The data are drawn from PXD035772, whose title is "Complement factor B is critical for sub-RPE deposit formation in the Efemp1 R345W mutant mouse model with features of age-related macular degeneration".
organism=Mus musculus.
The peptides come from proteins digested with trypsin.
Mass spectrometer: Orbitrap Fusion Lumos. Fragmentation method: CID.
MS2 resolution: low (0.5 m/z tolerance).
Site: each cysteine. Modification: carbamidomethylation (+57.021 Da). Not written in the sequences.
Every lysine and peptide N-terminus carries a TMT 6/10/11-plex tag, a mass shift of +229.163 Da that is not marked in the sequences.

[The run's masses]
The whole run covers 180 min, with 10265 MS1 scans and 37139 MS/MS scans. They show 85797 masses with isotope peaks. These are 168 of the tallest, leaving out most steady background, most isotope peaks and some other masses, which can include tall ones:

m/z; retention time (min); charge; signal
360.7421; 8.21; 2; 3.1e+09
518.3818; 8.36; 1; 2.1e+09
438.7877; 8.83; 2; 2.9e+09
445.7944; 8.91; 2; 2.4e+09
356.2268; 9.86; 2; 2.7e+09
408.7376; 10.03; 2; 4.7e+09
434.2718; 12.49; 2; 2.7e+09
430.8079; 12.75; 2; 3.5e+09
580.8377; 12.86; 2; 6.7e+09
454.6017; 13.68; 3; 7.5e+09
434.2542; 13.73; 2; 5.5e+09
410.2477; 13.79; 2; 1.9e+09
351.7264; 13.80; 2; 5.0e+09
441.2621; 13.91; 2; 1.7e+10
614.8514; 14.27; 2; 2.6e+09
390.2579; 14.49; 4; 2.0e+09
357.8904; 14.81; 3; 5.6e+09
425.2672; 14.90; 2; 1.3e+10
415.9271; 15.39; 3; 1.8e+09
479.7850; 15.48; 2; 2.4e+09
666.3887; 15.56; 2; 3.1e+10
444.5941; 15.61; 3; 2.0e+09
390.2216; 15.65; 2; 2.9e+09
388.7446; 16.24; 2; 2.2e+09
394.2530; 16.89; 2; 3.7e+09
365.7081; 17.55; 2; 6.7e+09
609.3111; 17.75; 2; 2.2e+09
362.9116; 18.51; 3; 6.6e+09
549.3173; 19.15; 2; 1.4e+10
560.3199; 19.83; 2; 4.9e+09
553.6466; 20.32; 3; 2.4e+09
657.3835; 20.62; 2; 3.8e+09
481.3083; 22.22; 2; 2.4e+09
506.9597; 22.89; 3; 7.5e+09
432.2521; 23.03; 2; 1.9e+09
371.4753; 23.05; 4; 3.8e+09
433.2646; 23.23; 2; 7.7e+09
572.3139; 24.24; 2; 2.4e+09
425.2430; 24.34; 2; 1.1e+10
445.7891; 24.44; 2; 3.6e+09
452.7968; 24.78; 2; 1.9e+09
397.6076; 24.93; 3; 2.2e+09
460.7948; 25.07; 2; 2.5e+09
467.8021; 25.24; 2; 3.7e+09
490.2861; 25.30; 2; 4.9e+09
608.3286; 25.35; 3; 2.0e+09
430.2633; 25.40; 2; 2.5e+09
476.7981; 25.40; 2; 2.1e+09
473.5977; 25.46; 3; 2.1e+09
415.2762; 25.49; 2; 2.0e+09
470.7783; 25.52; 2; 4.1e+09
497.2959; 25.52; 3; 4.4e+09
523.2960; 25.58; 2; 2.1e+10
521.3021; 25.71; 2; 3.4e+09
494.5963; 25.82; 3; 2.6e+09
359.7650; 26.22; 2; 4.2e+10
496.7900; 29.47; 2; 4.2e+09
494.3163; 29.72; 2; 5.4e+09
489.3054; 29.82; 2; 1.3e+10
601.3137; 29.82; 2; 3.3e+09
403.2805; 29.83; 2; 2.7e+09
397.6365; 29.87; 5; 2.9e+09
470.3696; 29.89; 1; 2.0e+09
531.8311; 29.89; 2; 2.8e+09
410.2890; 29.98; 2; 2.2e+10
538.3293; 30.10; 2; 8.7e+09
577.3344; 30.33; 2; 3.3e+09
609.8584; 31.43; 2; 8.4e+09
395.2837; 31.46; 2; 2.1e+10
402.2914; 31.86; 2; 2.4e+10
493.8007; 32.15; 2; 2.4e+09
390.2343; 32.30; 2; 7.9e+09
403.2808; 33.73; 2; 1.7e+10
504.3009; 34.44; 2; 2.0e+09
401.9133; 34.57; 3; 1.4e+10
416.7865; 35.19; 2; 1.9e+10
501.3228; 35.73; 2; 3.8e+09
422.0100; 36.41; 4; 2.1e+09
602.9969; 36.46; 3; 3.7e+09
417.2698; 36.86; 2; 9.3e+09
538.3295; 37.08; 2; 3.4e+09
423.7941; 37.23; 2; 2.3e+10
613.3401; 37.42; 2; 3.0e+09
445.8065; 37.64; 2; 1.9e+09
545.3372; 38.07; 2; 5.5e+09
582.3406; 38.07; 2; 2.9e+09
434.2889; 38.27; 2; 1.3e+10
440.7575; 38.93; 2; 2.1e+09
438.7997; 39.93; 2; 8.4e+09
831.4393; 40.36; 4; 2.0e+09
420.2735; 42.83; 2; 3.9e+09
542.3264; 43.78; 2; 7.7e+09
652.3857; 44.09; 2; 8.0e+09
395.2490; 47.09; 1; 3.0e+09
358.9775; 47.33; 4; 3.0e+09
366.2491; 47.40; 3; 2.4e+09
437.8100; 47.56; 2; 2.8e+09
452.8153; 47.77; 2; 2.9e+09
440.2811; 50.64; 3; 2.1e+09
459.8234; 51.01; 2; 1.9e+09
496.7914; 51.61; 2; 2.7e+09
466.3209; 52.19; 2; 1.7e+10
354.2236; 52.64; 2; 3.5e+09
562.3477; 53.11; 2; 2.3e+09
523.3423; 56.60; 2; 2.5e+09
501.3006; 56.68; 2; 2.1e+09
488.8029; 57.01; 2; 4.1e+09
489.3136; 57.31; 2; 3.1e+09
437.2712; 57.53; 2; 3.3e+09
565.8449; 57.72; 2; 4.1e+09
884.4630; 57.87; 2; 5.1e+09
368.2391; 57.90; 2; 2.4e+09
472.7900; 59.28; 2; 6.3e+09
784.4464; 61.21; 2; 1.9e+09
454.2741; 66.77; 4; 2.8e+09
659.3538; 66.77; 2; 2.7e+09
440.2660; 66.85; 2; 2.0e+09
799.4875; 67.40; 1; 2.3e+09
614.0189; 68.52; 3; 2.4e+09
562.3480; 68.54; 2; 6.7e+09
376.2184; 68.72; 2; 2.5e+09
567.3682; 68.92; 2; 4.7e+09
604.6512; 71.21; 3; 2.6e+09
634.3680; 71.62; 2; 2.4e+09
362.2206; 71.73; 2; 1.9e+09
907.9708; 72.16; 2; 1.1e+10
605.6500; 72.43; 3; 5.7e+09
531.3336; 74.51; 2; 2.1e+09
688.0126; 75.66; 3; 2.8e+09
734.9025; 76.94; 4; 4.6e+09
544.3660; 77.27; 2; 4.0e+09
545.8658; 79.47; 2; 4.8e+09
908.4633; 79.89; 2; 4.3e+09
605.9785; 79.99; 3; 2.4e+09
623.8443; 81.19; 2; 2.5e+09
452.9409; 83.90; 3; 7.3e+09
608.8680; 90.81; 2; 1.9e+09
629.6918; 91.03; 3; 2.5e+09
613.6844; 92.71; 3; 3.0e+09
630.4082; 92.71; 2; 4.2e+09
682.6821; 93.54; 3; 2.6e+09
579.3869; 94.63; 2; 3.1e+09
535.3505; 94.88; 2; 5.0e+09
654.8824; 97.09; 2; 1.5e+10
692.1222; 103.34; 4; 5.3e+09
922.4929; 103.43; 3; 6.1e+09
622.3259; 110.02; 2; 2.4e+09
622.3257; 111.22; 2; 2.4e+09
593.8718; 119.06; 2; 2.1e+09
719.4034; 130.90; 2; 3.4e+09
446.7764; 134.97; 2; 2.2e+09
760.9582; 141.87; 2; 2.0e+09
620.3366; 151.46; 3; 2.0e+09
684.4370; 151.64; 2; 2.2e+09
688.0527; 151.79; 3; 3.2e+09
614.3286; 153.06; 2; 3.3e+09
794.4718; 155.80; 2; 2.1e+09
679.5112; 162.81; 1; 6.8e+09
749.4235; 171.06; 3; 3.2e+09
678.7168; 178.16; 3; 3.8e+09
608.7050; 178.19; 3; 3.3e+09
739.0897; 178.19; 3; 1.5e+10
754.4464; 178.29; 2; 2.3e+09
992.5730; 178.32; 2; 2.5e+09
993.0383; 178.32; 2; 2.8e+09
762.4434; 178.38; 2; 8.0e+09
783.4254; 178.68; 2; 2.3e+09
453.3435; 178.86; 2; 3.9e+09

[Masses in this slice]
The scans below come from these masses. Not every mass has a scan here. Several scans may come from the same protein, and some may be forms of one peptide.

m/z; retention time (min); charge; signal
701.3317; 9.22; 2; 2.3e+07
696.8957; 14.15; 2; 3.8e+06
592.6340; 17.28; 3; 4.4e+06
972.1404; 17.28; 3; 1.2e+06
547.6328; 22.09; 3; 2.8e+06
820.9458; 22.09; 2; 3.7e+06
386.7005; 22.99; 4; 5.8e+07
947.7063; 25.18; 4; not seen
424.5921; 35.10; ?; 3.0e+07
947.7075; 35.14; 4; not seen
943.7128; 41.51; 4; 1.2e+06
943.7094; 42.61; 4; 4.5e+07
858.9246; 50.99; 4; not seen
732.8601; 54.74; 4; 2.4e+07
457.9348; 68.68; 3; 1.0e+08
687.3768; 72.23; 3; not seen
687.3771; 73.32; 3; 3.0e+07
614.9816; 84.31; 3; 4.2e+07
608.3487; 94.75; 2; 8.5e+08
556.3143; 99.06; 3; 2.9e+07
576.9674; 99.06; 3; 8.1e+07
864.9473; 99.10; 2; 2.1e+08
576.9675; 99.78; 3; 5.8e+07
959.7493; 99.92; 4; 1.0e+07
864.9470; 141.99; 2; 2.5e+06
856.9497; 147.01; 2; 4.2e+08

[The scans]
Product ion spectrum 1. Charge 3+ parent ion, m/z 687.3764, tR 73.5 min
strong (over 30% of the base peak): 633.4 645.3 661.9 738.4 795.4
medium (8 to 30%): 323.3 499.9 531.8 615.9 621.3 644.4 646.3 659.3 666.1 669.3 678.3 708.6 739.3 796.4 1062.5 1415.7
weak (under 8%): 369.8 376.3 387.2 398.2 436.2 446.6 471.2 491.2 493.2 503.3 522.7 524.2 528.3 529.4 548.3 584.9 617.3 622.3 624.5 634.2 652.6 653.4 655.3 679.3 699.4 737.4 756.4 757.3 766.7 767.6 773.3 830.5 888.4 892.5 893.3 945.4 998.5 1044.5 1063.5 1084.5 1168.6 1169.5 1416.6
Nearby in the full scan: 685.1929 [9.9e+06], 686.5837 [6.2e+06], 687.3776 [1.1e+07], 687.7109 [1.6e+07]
Ions assigned: 376.3 is y1 +K, 491.2 is y2 +D, 548.3 is y3 +G, 645.3 is y4 +P, 323.3 is y4^2, 773.3 is y5 +Q, 387.2 is y5^2, 830.5 is y6 +G, 998.5 is y8 +PA, 499.9 is y8^2, 1168.6 is y10 +P[+15.9949]G, 584.9 is y10^2, 633.4 is y11^2 +P, 661.9 is y12^2 +G, 471.2 is b3 +GP[+15.9949]A, 738.4 is b6 +GPI, 892.5 is b8 +GP, 503.3 is b9^2 +P[+15.9949], 1062.5 is b10 +G, 531.8 is b10^2, 615.9 is b12^2 +PA, 644.4 is b13^2 +G, 1415.7 is b14 +Q, 708.6 is b14^2, 756.4 is y5-17, 1044.5 is b10-18, 699.4 is b14-18^2, 795.4 is b7 or y15^2, 646.3 is y4 13C, 739.3 is b6 13C, 893.3 is b8 13C, 1063.5 is b10 13C, 1169.5 is y10 13C, 1416.6 is b14 13C
Matches:
1. GP[+15.9949]AGPIGPP[+15.9949]GPAGQPGDK | 0.70
Protein: Collagen alpha-1(III) chain (Col3a1, P08121), if the peptide is right

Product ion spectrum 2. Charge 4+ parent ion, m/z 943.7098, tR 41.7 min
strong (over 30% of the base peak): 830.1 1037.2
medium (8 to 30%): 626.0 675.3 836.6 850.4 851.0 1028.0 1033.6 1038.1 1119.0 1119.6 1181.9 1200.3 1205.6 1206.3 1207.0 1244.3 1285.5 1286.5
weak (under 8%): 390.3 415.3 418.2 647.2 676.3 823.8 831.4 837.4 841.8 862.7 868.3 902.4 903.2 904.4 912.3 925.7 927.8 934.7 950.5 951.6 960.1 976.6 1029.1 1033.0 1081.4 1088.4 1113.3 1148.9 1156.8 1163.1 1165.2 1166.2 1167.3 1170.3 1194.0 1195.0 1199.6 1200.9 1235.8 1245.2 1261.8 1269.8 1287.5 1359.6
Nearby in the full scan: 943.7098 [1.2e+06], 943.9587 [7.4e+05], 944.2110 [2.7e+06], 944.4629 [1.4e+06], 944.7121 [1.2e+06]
Ions assigned: 950.5 is y10, 626.0 is y13^2 +SGR, 960.1 is y20^2, 1037.2 is y22^2 +PG, 1244.3 is y24^2 +GK, 830.1 is y24^3, 1119.0 is y34^3, 418.2 is b2 +GM, 675.3 is b5 +P[+15.9949]GS, 902.4 is b8 +P[+15.9949]GG, 1170.3 is b11 +PGN, 1285.5 is b12 +D, 850.4 is b14^2 +GK, 1119.6 is b32^3, 1200.3 is b35^3 +SGP, 1028.0 is y22-18^2, 1207.0 is y23-18^2 or y23-17^2, 676.3 is b5 13C, 903.2 is b8 13C, 1286.5 is b12 13C
Matches:
1. GMP[+15.9949]GSP[+15.9949]GGPGNDGKPGPP[+15.9949]GSQGESGRP[+15.9949]GPP[+15.9949]GPSGPR | 0.35
2. GMP[+15.9949]GSP[+15.9949]GGPGNDGKP[+15.9949]GPPGSQGESGRP[+15.9949]GPP[+15.9949]GPSGPR | 0.30
3. GMP[+15.9949]GSP[+15.9949]GGPGNDGKPGP[+15.9949]PGSQGESGRP[+15.9949]GPP[+15.9949]GPSGPR | 0.05
The doubt is over which residue is modified.
Protein: Collagen alpha-1(III) chain (Col3a1, P08121), if the peptide is right

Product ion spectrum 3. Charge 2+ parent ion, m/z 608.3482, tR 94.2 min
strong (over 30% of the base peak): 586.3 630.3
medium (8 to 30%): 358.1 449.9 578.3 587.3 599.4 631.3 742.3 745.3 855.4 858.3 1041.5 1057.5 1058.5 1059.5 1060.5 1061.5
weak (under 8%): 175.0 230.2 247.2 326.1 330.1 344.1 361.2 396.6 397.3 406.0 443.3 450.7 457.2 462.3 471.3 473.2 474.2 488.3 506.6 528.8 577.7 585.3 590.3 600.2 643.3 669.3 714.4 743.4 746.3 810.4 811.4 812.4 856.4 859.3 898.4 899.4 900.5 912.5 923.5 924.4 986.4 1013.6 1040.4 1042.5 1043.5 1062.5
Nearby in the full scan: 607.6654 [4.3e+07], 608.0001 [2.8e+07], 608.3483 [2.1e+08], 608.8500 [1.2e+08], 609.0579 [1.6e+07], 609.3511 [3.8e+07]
Ions assigned: 175.0 is y1 +R, 361.2 is y3 +GE, 630.3 is y6 +GVL, 745.3 is y7 +D, 858.3 is y8 +L, 358.1 is b1 +Q, 471.3 is b2 +L, 586.3 is b3 +D, 643.3 is b4 +G, 742.3 is b5 +V, 855.4 is b6 +L, 912.5 is b7 +G, 1041.5 is b8 +E, 344.1 is y3-17, 457.2 is y4-17, 330.1 is a1, 443.3 is a2, 714.4 is a5, 599.4 is p-18^2, 587.3 is b3 13C, 631.3 is y6 13C, 743.4 is b5 13C, 746.3 is y7 13C, 856.4 is b6 13C, 859.3 is y8 13C, 1042.5 is b8 13C
Matches:
1. QLDGVLGER | 0.99
Protein: Keratin, type II cytoskeletal 5 (Krt5, Q922U2) (or a close relative)

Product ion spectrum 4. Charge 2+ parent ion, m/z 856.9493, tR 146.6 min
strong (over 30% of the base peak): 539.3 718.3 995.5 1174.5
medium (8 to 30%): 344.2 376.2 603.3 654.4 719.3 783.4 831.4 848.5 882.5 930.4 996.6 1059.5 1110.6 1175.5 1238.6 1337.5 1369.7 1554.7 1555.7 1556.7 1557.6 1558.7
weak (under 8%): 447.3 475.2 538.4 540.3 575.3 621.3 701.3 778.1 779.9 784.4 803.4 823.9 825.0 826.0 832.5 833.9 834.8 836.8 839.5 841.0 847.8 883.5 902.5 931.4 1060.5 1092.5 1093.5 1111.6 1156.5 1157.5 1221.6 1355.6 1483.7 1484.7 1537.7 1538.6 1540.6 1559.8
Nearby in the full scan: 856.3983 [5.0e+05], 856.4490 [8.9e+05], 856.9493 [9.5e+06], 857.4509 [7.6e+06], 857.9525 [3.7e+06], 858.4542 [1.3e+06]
Ions assigned: 376.2 is y1 +K, 539.3 is y2 +Y, 654.4 is y3 +D, 783.4 is y4 +E, 882.5 is y5 +V, 995.5 is y6 +L, 1110.6 is y7 +D, 1238.6 is y8 +Q, 1369.7 is y9 +M, 344.2 is b1 +N, 475.2 is b2 +M, 603.3 is b3 +Q, 718.3 is b4 +D, 831.4 is b5 +L, 930.4 is b6 +V, 1059.5 is b7 +E, 1174.5 is b8 +D, 1337.5 is b9 +Y, 1092.5 is y7-18, 1221.6 is y8-17, 701.3 is b4-17, 1156.5 is b8-18, 1157.5 is b8-17, 447.3 is a2, 575.3 is a3, 803.4 is a5, 902.5 is a6, 540.3 is y2 13C, 719.3 is b4 13C, 784.4 is y4 13C, 832.5 is b5 13C, 883.5 is y5 13C, 931.4 is b6 13C, 996.6 is y6 13C, 1060.5 is b7 13C, 1111.6 is y7 13C, 1175.5 is b8 13C
Matches:
1. NMQDLVEDYK | 0.99
Protein: Keratin, type II cytoskeletal 5 (Krt5, Q922U2) (or a close relative)

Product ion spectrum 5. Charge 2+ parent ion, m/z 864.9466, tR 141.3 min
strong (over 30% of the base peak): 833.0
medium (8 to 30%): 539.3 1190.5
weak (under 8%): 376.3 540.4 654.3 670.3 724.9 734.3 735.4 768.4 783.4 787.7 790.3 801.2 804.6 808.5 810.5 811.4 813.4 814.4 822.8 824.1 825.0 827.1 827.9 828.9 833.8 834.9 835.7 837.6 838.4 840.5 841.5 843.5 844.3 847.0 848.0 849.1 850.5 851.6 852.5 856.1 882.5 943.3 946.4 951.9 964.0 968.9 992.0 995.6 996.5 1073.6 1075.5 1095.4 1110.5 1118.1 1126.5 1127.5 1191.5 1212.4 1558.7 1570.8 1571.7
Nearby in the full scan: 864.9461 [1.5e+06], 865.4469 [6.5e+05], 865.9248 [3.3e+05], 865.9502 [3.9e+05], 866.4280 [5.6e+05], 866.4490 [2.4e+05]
Compared with scan 4, the neutral mass is about 15.99 Da heavier. Recurring here: that scan's y1, y2, y3, y4, y5 and y6. Moved by the same mass: that scan's b4 to 734.3, b6 to 946.4, b7 to 1075.5, b8 to 1190.5.
Ions assigned: 376.3 is y1 +K, 539.3 is y2 +Y, 654.3 is y3 +D, 783.4 is y4 +E, 882.5 is y5 +V, 995.6 is y6 +L, 734.3 is b4, 946.4 is b6 +LV, 1075.5 is b7 +E, 1190.5 is b8 +D, 856.1 is p-18^2, 540.4 is y2 13C, 735.4 is b4 13C, 996.5 is y6 13C, 1191.5 is b8 13C
Matches:
1. NM[+15.9949]QDLVEDYK | 0.99
Protein: Keratin, type II cytoskeletal 5 (Krt5, Q922U2) (or a close relative)

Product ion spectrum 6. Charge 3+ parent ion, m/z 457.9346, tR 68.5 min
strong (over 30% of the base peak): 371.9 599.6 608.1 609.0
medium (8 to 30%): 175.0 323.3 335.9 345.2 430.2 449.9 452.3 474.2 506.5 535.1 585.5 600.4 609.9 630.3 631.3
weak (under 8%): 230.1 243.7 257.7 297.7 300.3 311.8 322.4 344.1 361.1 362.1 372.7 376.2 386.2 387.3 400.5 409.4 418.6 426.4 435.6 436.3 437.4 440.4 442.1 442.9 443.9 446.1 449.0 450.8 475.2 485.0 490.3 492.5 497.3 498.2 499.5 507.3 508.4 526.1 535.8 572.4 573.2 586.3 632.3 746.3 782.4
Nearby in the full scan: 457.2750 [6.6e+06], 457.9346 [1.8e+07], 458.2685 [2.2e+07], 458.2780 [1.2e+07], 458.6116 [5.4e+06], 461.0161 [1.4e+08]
Against scan 3, the neutral mass is about 156.10 Da heavier. Recurring here: that scan's y1, y3 and y6.
Ions assigned: 175.0 is y1 +R, 361.1 is y3 +GE, 474.2 is y4 +L, 630.3 is y6 +GV, 386.2 is b1 +R, 371.9 is b4^2 +QLD, 449.9 is b6^2 +GV, 506.5 is b7^2 +L, 535.1 is b8^2 +G, 599.6 is b9^2 +E
Matches:
1. RQLDGVLGER | 0.99
Protein: Keratin, type II cytoskeletal 5 (Krt5, Q922U2) (or a close relative)

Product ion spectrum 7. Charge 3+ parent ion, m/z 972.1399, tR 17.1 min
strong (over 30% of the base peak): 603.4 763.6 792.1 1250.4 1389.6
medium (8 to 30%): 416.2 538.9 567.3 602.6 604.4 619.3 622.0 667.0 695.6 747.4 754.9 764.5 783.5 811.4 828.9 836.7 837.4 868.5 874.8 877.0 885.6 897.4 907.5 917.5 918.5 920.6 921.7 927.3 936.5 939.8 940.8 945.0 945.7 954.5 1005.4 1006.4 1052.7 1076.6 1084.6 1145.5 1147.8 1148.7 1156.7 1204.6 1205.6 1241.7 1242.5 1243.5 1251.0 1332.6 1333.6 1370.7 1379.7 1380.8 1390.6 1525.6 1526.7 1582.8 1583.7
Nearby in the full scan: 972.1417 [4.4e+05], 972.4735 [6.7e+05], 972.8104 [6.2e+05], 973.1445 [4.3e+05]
Ions assigned: 603.4 is y4, 747.4 is y6 +GS, 1145.5 is y10, 1242.5 is y11 +P, 622.0 is y11^2, 1525.6 is y14 +P[+15.9949]P[+15.9949]G, 763.6 is y14^2, 1582.8 is y15 +G, 792.1 is y15^2, 1052.7 is y21^2, 1250.4 is y25^2, 416.2 is b2 +GE, 811.4 is b6, 868.5 is b7 +G, 1005.4 is b8 +H, 538.9 is b9^2 +A, 567.3 is b10^2 +G, 1204.6 is b11 +A, 1332.6 is b12 +Q, 667.0 is b12^2, 1389.6 is b13 +G, 695.6 is b13^2, 836.7 is b16^2 +P[+15.9949]P[+15.9949]G, 885.6 is b17^2 +P, 1084.6 is b21^2, 1241.7 is b25^2, 1156.7 is b23^2 or y23-17^2, 604.4 is y4 13C, 1006.4 is b8 13C, 1205.6 is b11 13C, 1243.5 is y11 13C, 1333.6 is b12 13C, 1390.6 is b13 13C, 1526.7 is y14 13C
Matches:
1. GEP[+15.9949]GPQGHAGAQGP[+15.9949]P[+15.9949]GPP[+15.9949]GNNGSP[+15.9949]GGK | 0.50
2. GEP[+15.9949]GPQGHAGAQGPP[+15.9949]GP[+15.9949]P[+15.9949]GNNGSP[+15.9949]GGK | 0.15
The doubt is over which residue is modified.
Protein: Collagen alpha-1(III) chain (Col3a1, P08121), if the peptide is right

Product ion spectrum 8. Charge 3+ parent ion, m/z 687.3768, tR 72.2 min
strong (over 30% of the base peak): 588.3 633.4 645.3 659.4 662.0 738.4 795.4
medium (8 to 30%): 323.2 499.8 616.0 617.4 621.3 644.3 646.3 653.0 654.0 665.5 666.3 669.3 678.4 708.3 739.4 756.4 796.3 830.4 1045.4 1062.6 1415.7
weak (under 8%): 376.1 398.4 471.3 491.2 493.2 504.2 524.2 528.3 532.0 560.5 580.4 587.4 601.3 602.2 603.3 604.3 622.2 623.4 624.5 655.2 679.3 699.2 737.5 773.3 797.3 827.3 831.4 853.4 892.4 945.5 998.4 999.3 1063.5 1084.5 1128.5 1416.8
Ions assigned: 376.1 is y1 +K, 491.2 is y2 +D, 645.3 is y4 +PG, 323.2 is y4^2, 773.3 is y5 +Q, 830.4 is y6 +G, 998.4 is y8 +PA, 499.8 is y8^2, 633.4 is y11^2 +PP[+15.9949]G, 662.0 is y12^2 +G, 471.3 is b3 +GP[+15.9949]A, 738.4 is b6 +GPI, 892.4 is b8 +GP, 1062.6 is b10 +P[+15.9949]G, 580.4 is b11^2 +P, 616.0 is b12^2 +A, 644.3 is b13^2 +G, 1415.7 is b14 +Q, 708.3 is b14^2, 756.4 is y5-17, 653.0 is y12-18^2, 795.4 is b7 or y15^2, 646.3 is y4 13C, 739.4 is b6 13C, 831.4 is y6 13C, 1063.5 is b10 13C, 1416.8 is b14 13C
Matches:
1. GP[+15.9949]AGPIGPP[+15.9949]GPAGQPGDK | 0.65
2. GPAGP[+15.9949]IGPP[+15.9949]GPAGQPGDK | 0.05
The doubt is over which residue is modified.
Protein: Collagen alpha-1(III) chain (Col3a1, P08121), if the peptide is right

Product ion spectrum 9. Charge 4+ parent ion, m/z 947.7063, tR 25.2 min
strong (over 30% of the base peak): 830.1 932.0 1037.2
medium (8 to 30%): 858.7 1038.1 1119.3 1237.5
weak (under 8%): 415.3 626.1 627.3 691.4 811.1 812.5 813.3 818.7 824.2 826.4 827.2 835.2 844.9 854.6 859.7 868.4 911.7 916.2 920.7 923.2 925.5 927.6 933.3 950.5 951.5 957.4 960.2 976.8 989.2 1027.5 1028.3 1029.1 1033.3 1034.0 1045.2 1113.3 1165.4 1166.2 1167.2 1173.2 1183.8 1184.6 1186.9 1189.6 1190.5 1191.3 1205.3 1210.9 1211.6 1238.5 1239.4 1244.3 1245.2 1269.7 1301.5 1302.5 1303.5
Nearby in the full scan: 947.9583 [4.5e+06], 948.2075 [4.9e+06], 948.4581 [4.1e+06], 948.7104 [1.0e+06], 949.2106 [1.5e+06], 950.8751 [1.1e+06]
Ions assigned: 626.1 is y13^2, 826.4 is y17^2, 1037.2 is y22^2, 1244.3 is y24^2 +GK, 830.1 is y24^3, 858.7 is b14^2, 1269.7 is b23^2, 1119.3 is b32-18^3 or b32-17^3
Matches:
1. GMP[+15.9949]GSP[+15.9949]GGP[+15.9949]GNDGKPGPP[+15.9949]GSQGESGRP[+15.9949]GPP[+15.9949]GPSGPR | 0.15
2. GM[+15.9949]P[+15.9949]GSPGGP[+15.9949]GNDGKPGPP[+15.9949]GSQGESGRP[+15.9949]GPP[+15.9949]GPSGPR | 0.10
3. GM[+15.9949]P[+15.9949]GSP[+15.9949]GGPGNDGKPGPP[+15.9949]GSQGESGRP[+15.9949]GPP[+15.9949]GPSGPR | 0.05
The doubt is over which residue is modified.
Protein: Collagen alpha-1(III) chain (Col3a1, P08121), if the peptide is right

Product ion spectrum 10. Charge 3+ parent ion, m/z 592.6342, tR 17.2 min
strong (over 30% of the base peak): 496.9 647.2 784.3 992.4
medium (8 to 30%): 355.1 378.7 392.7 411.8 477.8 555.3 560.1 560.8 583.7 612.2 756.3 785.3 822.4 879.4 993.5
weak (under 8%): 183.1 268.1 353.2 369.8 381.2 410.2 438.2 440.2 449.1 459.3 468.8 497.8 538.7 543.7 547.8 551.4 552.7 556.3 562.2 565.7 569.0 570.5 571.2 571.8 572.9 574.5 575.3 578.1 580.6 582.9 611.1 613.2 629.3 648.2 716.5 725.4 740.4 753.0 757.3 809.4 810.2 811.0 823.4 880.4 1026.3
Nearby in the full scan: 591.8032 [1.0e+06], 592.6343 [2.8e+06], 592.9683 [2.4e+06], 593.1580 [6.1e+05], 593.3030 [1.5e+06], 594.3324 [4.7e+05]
Ions assigned: 555.3 is y5, 612.2 is y6 +G, 725.4 is y7 +I, 822.4 is y8 +P, 411.8 is y8^2, 879.4 is y9 +G, 992.4 is y10 +P[+15.9949], 496.9 is y10^2, 716.5 is y15^2, 647.2 is b5, 784.3 is b6 +H, 392.7 is b6^2, 449.1 is b7^2 +P[+15.9949], 477.8 is b8^2 +G, 582.9 is b10^2 +PI, 611.1 is b11^2 +G, 753.0 is b14^2 +P[+15.9949]P[+15.9949]G, 756.3 is a6, 556.3 is y5 13C, 613.2 is y6 13C, 648.2 is b5 13C, 785.3 is b6 13C, 823.4 is y8 13C, 880.4 is y9 13C, 993.5 is y10 13C
Matches:
1. DGTSGHP[+15.9949]GPIGP[+15.9949]P[+15.9949]GPR | 0.45
2. DGTSGHP[+15.9949]GPIGPP[+15.9949]GP[+15.9949]R | 0.25
The doubt is over which residue is modified.
Protein: Collagen alpha-1(III) chain (Col3a1, P08121), if the peptide is right

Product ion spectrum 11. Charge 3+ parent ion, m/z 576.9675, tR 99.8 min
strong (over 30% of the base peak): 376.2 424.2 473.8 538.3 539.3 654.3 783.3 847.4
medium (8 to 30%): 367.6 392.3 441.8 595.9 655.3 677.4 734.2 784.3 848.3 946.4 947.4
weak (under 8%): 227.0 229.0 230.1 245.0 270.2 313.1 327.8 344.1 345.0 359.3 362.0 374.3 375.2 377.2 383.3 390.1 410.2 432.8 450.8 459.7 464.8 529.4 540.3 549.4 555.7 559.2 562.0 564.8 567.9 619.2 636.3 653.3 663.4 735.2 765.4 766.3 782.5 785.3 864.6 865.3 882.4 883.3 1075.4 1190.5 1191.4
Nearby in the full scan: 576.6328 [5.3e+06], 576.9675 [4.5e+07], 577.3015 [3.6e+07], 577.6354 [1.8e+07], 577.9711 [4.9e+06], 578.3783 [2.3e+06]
Same neutral mass as scan 5, at another charge, but 41 min earlier. Shared peaks include scan 5's b4, b6, b8, y1, y2, y3, y4 and y5.
Ions assigned: 376.2 is y1 +K, 539.3 is y2 +Y, 270.2 is y2^2, 654.3 is y3 +D, 327.8 is y3^2, 783.3 is y4 +E, 392.3 is y4^2, 882.4 is y5 +V, 441.8 is y5^2, 344.1 is b1 +N, 734.2 is b4 +M[+15.9949]QD, 367.6 is b4^2, 847.4 is b5 +L, 424.2 is b5^2, 946.4 is b6 +V, 473.8 is b6^2, 538.3 is b7^2 +E, 1190.5 is b8 +D, 595.9 is b8^2, 677.4 is b9^2 +Y, 636.3 is y3-18, 765.4 is y4-18, 464.8 is b6-18^2, 377.2 is y1 13C, 540.3 is y2 13C, 655.3 is y3 13C, 735.2 is b4 13C, 784.3 is y4 13C, 848.3 is b5 13C, 883.3 is y5 13C, 947.4 is b6 13C, 1191.4 is b8 13C
Matches:
1. NM[+15.9949]QDLVEDYK | 0.99
Protein: Keratin, type II cytoskeletal 5 (Krt5, Q922U2) (or a close relative)

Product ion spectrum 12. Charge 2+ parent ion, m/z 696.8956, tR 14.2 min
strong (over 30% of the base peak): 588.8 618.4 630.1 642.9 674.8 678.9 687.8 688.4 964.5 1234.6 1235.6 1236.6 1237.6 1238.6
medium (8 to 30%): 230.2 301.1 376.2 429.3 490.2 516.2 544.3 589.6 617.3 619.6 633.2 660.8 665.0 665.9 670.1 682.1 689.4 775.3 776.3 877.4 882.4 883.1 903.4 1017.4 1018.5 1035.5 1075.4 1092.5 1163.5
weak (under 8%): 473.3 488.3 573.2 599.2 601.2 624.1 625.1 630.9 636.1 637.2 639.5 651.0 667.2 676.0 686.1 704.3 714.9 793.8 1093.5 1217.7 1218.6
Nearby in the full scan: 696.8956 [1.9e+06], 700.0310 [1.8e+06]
Ions assigned: 376.2 is y1 +K, 490.2 is y2 +N, 618.4 is y3 +Q, 689.4 is y4 +A, 776.3 is y5 +S, 877.4 is y6 +T, 964.5 is y7 +S, 1092.5 is y8 +Q, 301.1 is b1 +A, 429.3 is b2 +Q, 516.2 is b3 +S, 617.3 is b4 +T, 704.3 is b5 +S, 775.3 is b6 +A, 903.4 is b7 +Q, 1017.4 is b8 +N, 473.3 is y2-17, 1075.4 is y8-17, 599.2 is b4-18, 488.3 is a3, 687.8 is p-18^2, 1018.5 is b8 13C, 1093.5 is y8 13C
Matches:
1. AQSTSAQNK | 0.99
Protein: H-2 class II histocompatibility antigen, I-A beta chain (H2-Eb1, P18468) (or a close relative)

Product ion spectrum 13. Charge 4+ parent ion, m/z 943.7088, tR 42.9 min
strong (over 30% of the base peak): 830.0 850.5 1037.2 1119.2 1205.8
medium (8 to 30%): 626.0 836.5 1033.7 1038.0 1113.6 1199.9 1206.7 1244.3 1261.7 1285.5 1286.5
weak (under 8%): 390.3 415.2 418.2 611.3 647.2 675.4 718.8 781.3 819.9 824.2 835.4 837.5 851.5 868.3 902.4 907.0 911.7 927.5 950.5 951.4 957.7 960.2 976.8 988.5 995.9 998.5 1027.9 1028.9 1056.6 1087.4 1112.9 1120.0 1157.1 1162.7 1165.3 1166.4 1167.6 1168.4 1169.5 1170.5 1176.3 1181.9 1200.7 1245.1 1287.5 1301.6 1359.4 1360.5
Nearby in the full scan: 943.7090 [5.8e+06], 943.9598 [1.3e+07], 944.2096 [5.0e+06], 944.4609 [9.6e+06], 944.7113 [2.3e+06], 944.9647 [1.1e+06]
Ions assigned: 950.5 is y10, 626.0 is y13^2 +SGR, 911.7 is y19^2, 960.2 is y20^2 +P, 988.5 is y21^2 +G, 1037.2 is y22^2 +P, 1244.3 is y24^2 +GK, 830.0 is y24^3, 1301.6 is y25^2 +D, 1119.2 is y34^3, 418.2 is b2 +GM, 675.4 is b5 +P[+15.9949]GS, 1170.5 is b11, 1285.5 is b12 +D, 850.5 is b14^2 +GK, 1261.7 is b23^2, 1199.9 is b35^3, 390.3 is a2, 951.4 is y10 13C, 1286.5 is b12 13C
Matches:
1. GMP[+15.9949]GSPGGP[+15.9949]GNDGKPGPP[+15.9949]GSQGESGRP[+15.9949]GPP[+15.9949]GPSGPR | 0.50
2. GMP[+15.9949]GSP[+15.9949]GGPGNDGKPGPP[+15.9949]GSQGESGRP[+15.9949]GP[+15.9949]PGPSGPR | 0.10
The doubt is over which residue is modified.
Protein: Collagen alpha-1(III) chain (Col3a1, P08121), if the peptide is right

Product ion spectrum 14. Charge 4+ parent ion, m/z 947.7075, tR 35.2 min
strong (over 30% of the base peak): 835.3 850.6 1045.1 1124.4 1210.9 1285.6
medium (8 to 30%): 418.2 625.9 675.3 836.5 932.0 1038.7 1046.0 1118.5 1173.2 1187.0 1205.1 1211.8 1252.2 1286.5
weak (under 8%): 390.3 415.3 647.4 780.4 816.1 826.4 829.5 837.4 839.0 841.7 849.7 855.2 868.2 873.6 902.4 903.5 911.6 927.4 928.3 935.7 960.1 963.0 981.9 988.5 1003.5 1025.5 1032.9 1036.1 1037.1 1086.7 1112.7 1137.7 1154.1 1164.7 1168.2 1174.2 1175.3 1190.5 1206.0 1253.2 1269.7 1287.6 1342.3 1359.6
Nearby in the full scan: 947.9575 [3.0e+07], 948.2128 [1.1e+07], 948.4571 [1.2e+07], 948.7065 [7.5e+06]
Ions assigned: 780.4 is y8, 625.9 is y13^2, 855.2 is y18^2, 960.1 is y20^2 +PP[+15.9949], 988.5 is y21^2 +G, 1045.1 is y22^2 +P[+15.9949], 1252.2 is y24^2 +GK, 835.3 is y24^3, 1038.7 is y31^3, 1124.4 is y34^3 +P[+15.9949]GS, 418.2 is b2 +GM, 675.3 is b5 +P[+15.9949]GS, 829.5 is b7 +PG, 1285.6 is b12, 850.6 is b14^2 +GK, 1112.7 is b20^2, 1205.1 is b22^2 +QG, 1269.7 is b23^2 +E, 1173.2 is b34^3, 390.3 is a2, 1118.5 is y34-18^3 or y34-17^3, 1286.5 is b12 13C
Matches:
1. GMP[+15.9949]GSPGGP[+15.9949]GNDGKP[+15.9949]GPP[+15.9949]GSQGESGRP[+15.9949]GPP[+15.9949]GPSGPR | 0.30
2. GMP[+15.9949]GSP[+15.9949]GGPGNDGKP[+15.9949]GPP[+15.9949]GSQGESGRP[+15.9949]GPP[+15.9949]GPSGPR | 0.25
The doubt is over which residue is modified.
Protein: Collagen alpha-1(III) chain (Col3a1, P08121), if the peptide is right

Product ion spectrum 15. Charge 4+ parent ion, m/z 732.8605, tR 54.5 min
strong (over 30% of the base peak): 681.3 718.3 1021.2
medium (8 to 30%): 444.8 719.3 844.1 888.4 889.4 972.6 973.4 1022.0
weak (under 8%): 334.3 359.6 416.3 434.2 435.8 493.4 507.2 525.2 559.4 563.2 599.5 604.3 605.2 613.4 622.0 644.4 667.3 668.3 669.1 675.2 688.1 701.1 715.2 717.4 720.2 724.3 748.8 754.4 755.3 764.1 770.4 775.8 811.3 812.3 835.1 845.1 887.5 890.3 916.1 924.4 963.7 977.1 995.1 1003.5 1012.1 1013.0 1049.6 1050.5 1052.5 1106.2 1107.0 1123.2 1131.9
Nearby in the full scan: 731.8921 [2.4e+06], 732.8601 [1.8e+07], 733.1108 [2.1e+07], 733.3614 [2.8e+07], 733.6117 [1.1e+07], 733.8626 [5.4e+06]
Ions assigned: 667.3 is y7, 811.3 is y9 +GS, 924.4 is y10 +I, 1052.5 is y12 +GA, 844.1 is y19^2, 887.5 is y20^2 +S, 916.1 is y21^2 +G, 972.6 is y22^2 +P[+15.9949], 1021.2 is y23^2 +P, 681.3 is y23^3, 1049.6 is y24^2 +G, 1106.2 is y25^2 +P[+15.9949], 434.2 is b2 +GF, 604.3 is b4 +P[+15.9949]G, 718.3 is b5 +N, 888.4 is b7 +P[+15.9949]G, 444.8 is b7^2, 605.2 is b4 13C, 668.3 is y7 13C, 719.3 is b5 13C, 812.3 is y9 13C, 889.4 is b7 13C
Matches:
1. GFP[+15.9949]GNP[+15.9949]GPP[+15.9949]GSP[+15.9949]GAAGHQGAIGSP[+15.9949]GPAGPR | 0.65
Protein: Collagen alpha-1(III) chain (Col3a1, P08121), if the peptide is right

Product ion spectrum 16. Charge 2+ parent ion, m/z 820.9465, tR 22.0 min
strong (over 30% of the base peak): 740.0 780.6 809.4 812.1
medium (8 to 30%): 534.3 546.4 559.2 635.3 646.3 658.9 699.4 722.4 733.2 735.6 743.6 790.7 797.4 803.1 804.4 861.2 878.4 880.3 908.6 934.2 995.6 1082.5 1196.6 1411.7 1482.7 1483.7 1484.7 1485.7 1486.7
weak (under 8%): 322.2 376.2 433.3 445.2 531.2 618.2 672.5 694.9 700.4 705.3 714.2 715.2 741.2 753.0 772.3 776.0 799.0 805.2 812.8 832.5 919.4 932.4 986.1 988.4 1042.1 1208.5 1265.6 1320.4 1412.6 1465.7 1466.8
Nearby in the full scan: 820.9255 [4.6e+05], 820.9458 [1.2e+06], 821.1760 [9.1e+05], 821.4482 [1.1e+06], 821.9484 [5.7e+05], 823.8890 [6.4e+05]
Ions assigned: 376.2 is y1 +K, 433.3 is y2 +G, 534.3 is y3 +T, 635.3 is y4 +T, 722.4 is y5 +S, 809.4 is y6 +S, 908.6 is y7 +V, 995.6 is y8 +S, 1082.5 is y9 +S, 1196.6 is y10 +N, 445.2 is b2 +SQ, 559.2 is b3 +N, 646.3 is b4 +S, 733.2 is b5 +S, 832.5 is b6 +V, 919.4 is b7 +S, 1208.5 is b10 +STT, 1265.6 is b11 +G, 988.4 is b8-18, 531.2 is a3, 804.4 is a6, 812.1 is p-18^2
Matches:
1. SQNSSVSSTTGK | 0.99
Protein: Stonin-2 (Ston2, Q8BZ60)

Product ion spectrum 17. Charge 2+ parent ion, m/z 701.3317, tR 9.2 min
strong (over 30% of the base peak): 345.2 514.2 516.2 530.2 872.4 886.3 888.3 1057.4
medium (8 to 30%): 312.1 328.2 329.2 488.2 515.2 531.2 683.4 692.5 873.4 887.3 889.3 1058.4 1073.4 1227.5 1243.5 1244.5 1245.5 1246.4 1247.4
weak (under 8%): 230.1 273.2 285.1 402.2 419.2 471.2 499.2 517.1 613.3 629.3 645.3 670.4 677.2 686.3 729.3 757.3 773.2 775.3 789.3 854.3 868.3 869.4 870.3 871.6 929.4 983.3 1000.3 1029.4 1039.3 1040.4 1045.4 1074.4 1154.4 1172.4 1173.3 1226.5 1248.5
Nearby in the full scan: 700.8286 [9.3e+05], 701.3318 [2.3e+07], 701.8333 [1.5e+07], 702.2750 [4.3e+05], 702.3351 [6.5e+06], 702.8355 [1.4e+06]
Ions assigned: no ion series assigned
Matches: no reliable match

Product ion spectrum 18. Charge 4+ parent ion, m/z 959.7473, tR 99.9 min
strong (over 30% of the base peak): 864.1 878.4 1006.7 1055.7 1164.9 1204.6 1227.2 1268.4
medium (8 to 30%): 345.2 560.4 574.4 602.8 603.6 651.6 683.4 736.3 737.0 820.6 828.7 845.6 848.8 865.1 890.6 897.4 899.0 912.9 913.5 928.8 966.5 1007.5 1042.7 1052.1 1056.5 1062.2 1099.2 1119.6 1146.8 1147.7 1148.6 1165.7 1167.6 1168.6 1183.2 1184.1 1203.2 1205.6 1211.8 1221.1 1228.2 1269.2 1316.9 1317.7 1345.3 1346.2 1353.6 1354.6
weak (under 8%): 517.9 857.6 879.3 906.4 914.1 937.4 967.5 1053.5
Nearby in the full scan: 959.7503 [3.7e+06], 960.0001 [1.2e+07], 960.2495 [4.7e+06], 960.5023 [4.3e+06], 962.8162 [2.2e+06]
Ions assigned: no ion series assigned
Matches: no confident match

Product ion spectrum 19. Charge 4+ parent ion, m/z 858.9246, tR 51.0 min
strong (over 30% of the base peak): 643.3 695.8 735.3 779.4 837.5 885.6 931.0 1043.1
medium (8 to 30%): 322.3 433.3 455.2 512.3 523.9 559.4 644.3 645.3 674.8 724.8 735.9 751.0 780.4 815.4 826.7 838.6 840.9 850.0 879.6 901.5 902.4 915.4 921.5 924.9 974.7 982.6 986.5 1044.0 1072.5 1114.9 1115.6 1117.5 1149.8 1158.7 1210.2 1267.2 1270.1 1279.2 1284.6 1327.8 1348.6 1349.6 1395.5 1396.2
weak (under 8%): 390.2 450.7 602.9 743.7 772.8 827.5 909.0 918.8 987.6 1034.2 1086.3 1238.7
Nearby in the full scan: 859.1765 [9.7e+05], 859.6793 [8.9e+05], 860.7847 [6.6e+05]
Ions assigned: 643.3 is y4, 322.3 is y4^2, 450.7 is y7^2 +P[+15.9949]GS, 735.3 is y13^2, 837.5 is y15^2 +GM[+15.9949], 901.5 is y16^2 +Q, 986.5 is y18^2 +GL, 1043.1 is y19^2 +P[+15.9949], 695.8 is y19^3, 1086.3 is y20^2 +S, 724.8 is y20^3, 1114.9 is y21^2 +G, 743.7 is y21^3, 1158.7 is y22^2 +S, 772.8 is y22^3, 815.4 is y24^3 +GA, 1279.2 is y25^2 +P[+15.9949], 1327.8 is y26^2 +P, 885.6 is y26^3, 974.7 is y29^3 +PP[+15.9949]G, 455.2 is b3 +GPA, 512.3 is b4 +G, 779.4 is b7 +PP[+15.9949]G, 390.2 is b7^2, 1117.5 is b11, 559.4 is b11^2, 602.9 is b12^2 +S, 1348.6 is b14 +GS, 909.0 is b19^2, 982.6 is b20^2 +M[+15.9949], 1210.2 is b24^2, 1238.7 is b25^2 +G, 1267.2 is b26^2 +G, 1395.5 is b29^2 +P[+15.9949]GS, 1034.2 is y19-18^2, 1270.1 is y25-18^2, 751.0 is b16-18^2, 644.3 is y4 13C, 780.4 is b7 13C, 1349.6 is b14 13C
Matches:
1. GPAGPP[+15.9949]GPP[+15.9949]GASGSP[+15.9949]GLQGM[+15.9949]P[+15.9949]GERGGP[+15.9949]GSP[+15.9949]GPK | 0.60
Protein: Collagen alpha-1(III) chain (Col3a1, P08121), if the peptide is right

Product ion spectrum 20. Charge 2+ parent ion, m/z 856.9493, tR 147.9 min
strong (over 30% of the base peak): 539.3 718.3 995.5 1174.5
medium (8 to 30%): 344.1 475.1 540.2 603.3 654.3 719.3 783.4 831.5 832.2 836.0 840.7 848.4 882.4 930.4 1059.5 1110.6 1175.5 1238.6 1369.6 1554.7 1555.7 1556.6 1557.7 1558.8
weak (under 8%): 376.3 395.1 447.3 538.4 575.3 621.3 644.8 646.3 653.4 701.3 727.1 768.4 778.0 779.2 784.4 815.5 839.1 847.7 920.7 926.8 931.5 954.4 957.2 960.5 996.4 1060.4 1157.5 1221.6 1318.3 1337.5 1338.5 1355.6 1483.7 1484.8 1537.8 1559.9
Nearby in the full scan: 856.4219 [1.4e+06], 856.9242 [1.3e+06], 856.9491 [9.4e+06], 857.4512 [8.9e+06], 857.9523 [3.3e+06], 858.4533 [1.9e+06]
The same precursor as scan 4. Shared peaks include scan 4's y2, y3, y4, y5, y6, y7, y8 and y9.
Ions assigned: 376.3 is y1 +K, 539.3 is y2 +Y, 654.3 is y3 +D, 783.4 is y4 +E, 882.4 is y5 +V, 995.5 is y6 +L, 1110.6 is y7 +D, 1238.6 is y8 +Q, 1369.6 is y9 +M, 344.1 is b1 +N, 475.1 is b2 +M, 603.3 is b3 +Q, 718.3 is b4 +D, 831.5 is b5 +L, 930.4 is b6 +V, 1059.5 is b7 +E, 1174.5 is b8 +D, 1337.5 is b9 +Y, 1221.6 is y8-17, 701.3 is b4-17, 1157.5 is b8-17, 447.3 is a2, 575.3 is a3, 540.2 is y2 13C, 719.3 is b4 13C, 784.4 is y4 13C, 931.5 is b6 13C, 996.4 is y6 13C, 1060.4 is b7 13C, 1175.5 is b8 13C, 1338.5 is b9 13C
Matches:
1. NMQDLVEDYK | 0.99
Protein: Keratin, type II cytoskeletal 5 (Krt5, Q922U2) (or a close relative)

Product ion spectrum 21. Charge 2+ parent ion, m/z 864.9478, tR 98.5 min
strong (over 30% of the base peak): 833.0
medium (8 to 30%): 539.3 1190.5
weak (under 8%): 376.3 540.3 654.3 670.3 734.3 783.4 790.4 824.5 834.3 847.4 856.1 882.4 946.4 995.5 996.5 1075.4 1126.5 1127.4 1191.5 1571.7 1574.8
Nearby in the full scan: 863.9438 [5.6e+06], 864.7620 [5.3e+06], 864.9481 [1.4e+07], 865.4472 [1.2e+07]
Same neutral mass as scan 11, at another charge. Recurring here: that scan's b5, b6, b8, y1, y2, y3, y4 and y5.
Ions assigned: 376.3 is y1 +K, 539.3 is y2 +Y, 654.3 is y3 +D, 783.4 is y4 +E, 882.4 is y5 +V, 995.5 is y6 +L, 734.3 is b4, 847.4 is b5 +L, 946.4 is b6 +V, 1075.4 is b7 +E, 1190.5 is b8 +D, 856.1 is p-18^2, 540.3 is y2 13C, 996.5 is y6 13C, 1191.5 is b8 13C
Matches:
1. NM[+15.9949]QDLVEDYK | 0.99
Protein: Keratin, type II cytoskeletal 5 (Krt5, Q922U2) (or a close relative)

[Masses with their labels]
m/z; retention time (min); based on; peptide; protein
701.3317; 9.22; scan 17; unknown; -
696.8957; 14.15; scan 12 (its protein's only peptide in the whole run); AQSTSAQNK; H2-Eb1 (or a close relative) (rests on one peptide)
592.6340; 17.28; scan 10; DGTSGHP[+15.9949]GPIGP[+15.9949]P[+15.9949]GPR (only a guess); Col3a1, if the peptide is right
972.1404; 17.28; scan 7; GEP[+15.9949]GPQGHAGAQGP[+15.9949]P[+15.9949]GPP[+15.9949]GNNGSP[+15.9949]GGK (uncertain); Col3a1, if the peptide is right
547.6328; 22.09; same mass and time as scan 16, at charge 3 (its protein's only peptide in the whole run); SQNSSVSSTTGK; Ston2 (rests on one peptide)
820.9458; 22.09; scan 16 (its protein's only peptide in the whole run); SQNSSVSSTTGK; Ston2 (rests on one peptide)
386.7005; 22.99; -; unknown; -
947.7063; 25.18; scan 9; GMP[+15.9949]GSP[+15.9949]GGP[+15.9949]GNDGKPGPP[+15.9949]GSQGESGRP[+15.9949]GPP[+15.9949]GPSGPR (only a guess); Col3a1, if the peptide is right
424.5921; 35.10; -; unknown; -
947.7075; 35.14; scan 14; GMP[+15.9949]GSPGGP[+15.9949]GNDGKP[+15.9949]GPP[+15.9949]GSQGESGRP[+15.9949]GPP[+15.9949]GPSGPR (only a guess); Col3a1, if the peptide is right
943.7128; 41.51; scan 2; GMP[+15.9949]GSP[+15.9949]GGPGNDGKPGPP[+15.9949]GSQGESGRP[+15.9949]GPP[+15.9949]GPSGPR (only a guess); Col3a1, if the peptide is right
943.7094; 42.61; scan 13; GMP[+15.9949]GSPGGP[+15.9949]GNDGKPGPP[+15.9949]GSQGESGRP[+15.9949]GPP[+15.9949]GPSGPR (uncertain); Col3a1, if the peptide is right
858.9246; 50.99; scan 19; GPAGPP[+15.9949]GPP[+15.9949]GASGSP[+15.9949]GLQGM[+15.9949]P[+15.9949]GERGGP[+15.9949]GSP[+15.9949]GPK (uncertain); Col3a1, if the peptide is right
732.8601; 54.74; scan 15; GFP[+15.9949]GNP[+15.9949]GPP[+15.9949]GSP[+15.9949]GAAGHQGAIGSP[+15.9949]GPAGPR (uncertain); Col3a1, if the peptide is right
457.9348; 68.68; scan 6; RQLDGVLGER; Krt5 (or a close relative)
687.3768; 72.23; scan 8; GP[+15.9949]AGPIGPP[+15.9949]GPAGQPGDK (uncertain); Col3a1, if the peptide is right
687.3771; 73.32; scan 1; GP[+15.9949]AGPIGPP[+15.9949]GPAGQPGDK (uncertain); Col3a1, if the peptide is right
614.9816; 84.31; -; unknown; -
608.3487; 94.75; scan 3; QLDGVLGER; Krt5 (or a close relative)
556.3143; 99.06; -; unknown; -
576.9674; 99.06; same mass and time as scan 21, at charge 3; NM[+15.9949]QDLVEDYK; Krt5 (or a close relative)
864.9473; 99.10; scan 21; NM[+15.9949]QDLVEDYK; Krt5 (or a close relative)
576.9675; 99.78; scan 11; NM[+15.9949]QDLVEDYK; Krt5 (or a close relative)
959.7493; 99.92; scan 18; unknown; -
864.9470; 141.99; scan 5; NM[+15.9949]QDLVEDYK; Krt5 (or a close relative)
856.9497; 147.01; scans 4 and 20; NMQDLVEDYK; Krt5 (or a close relative)

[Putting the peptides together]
- Scans 3, 4, 5, 6, 11, 20 and 21: 3 peptides of Keratin, type II cytoskeletal 5 (Krt5, Q922U2). These scans cover residues 222-231 and 240-249 of its 580 residues.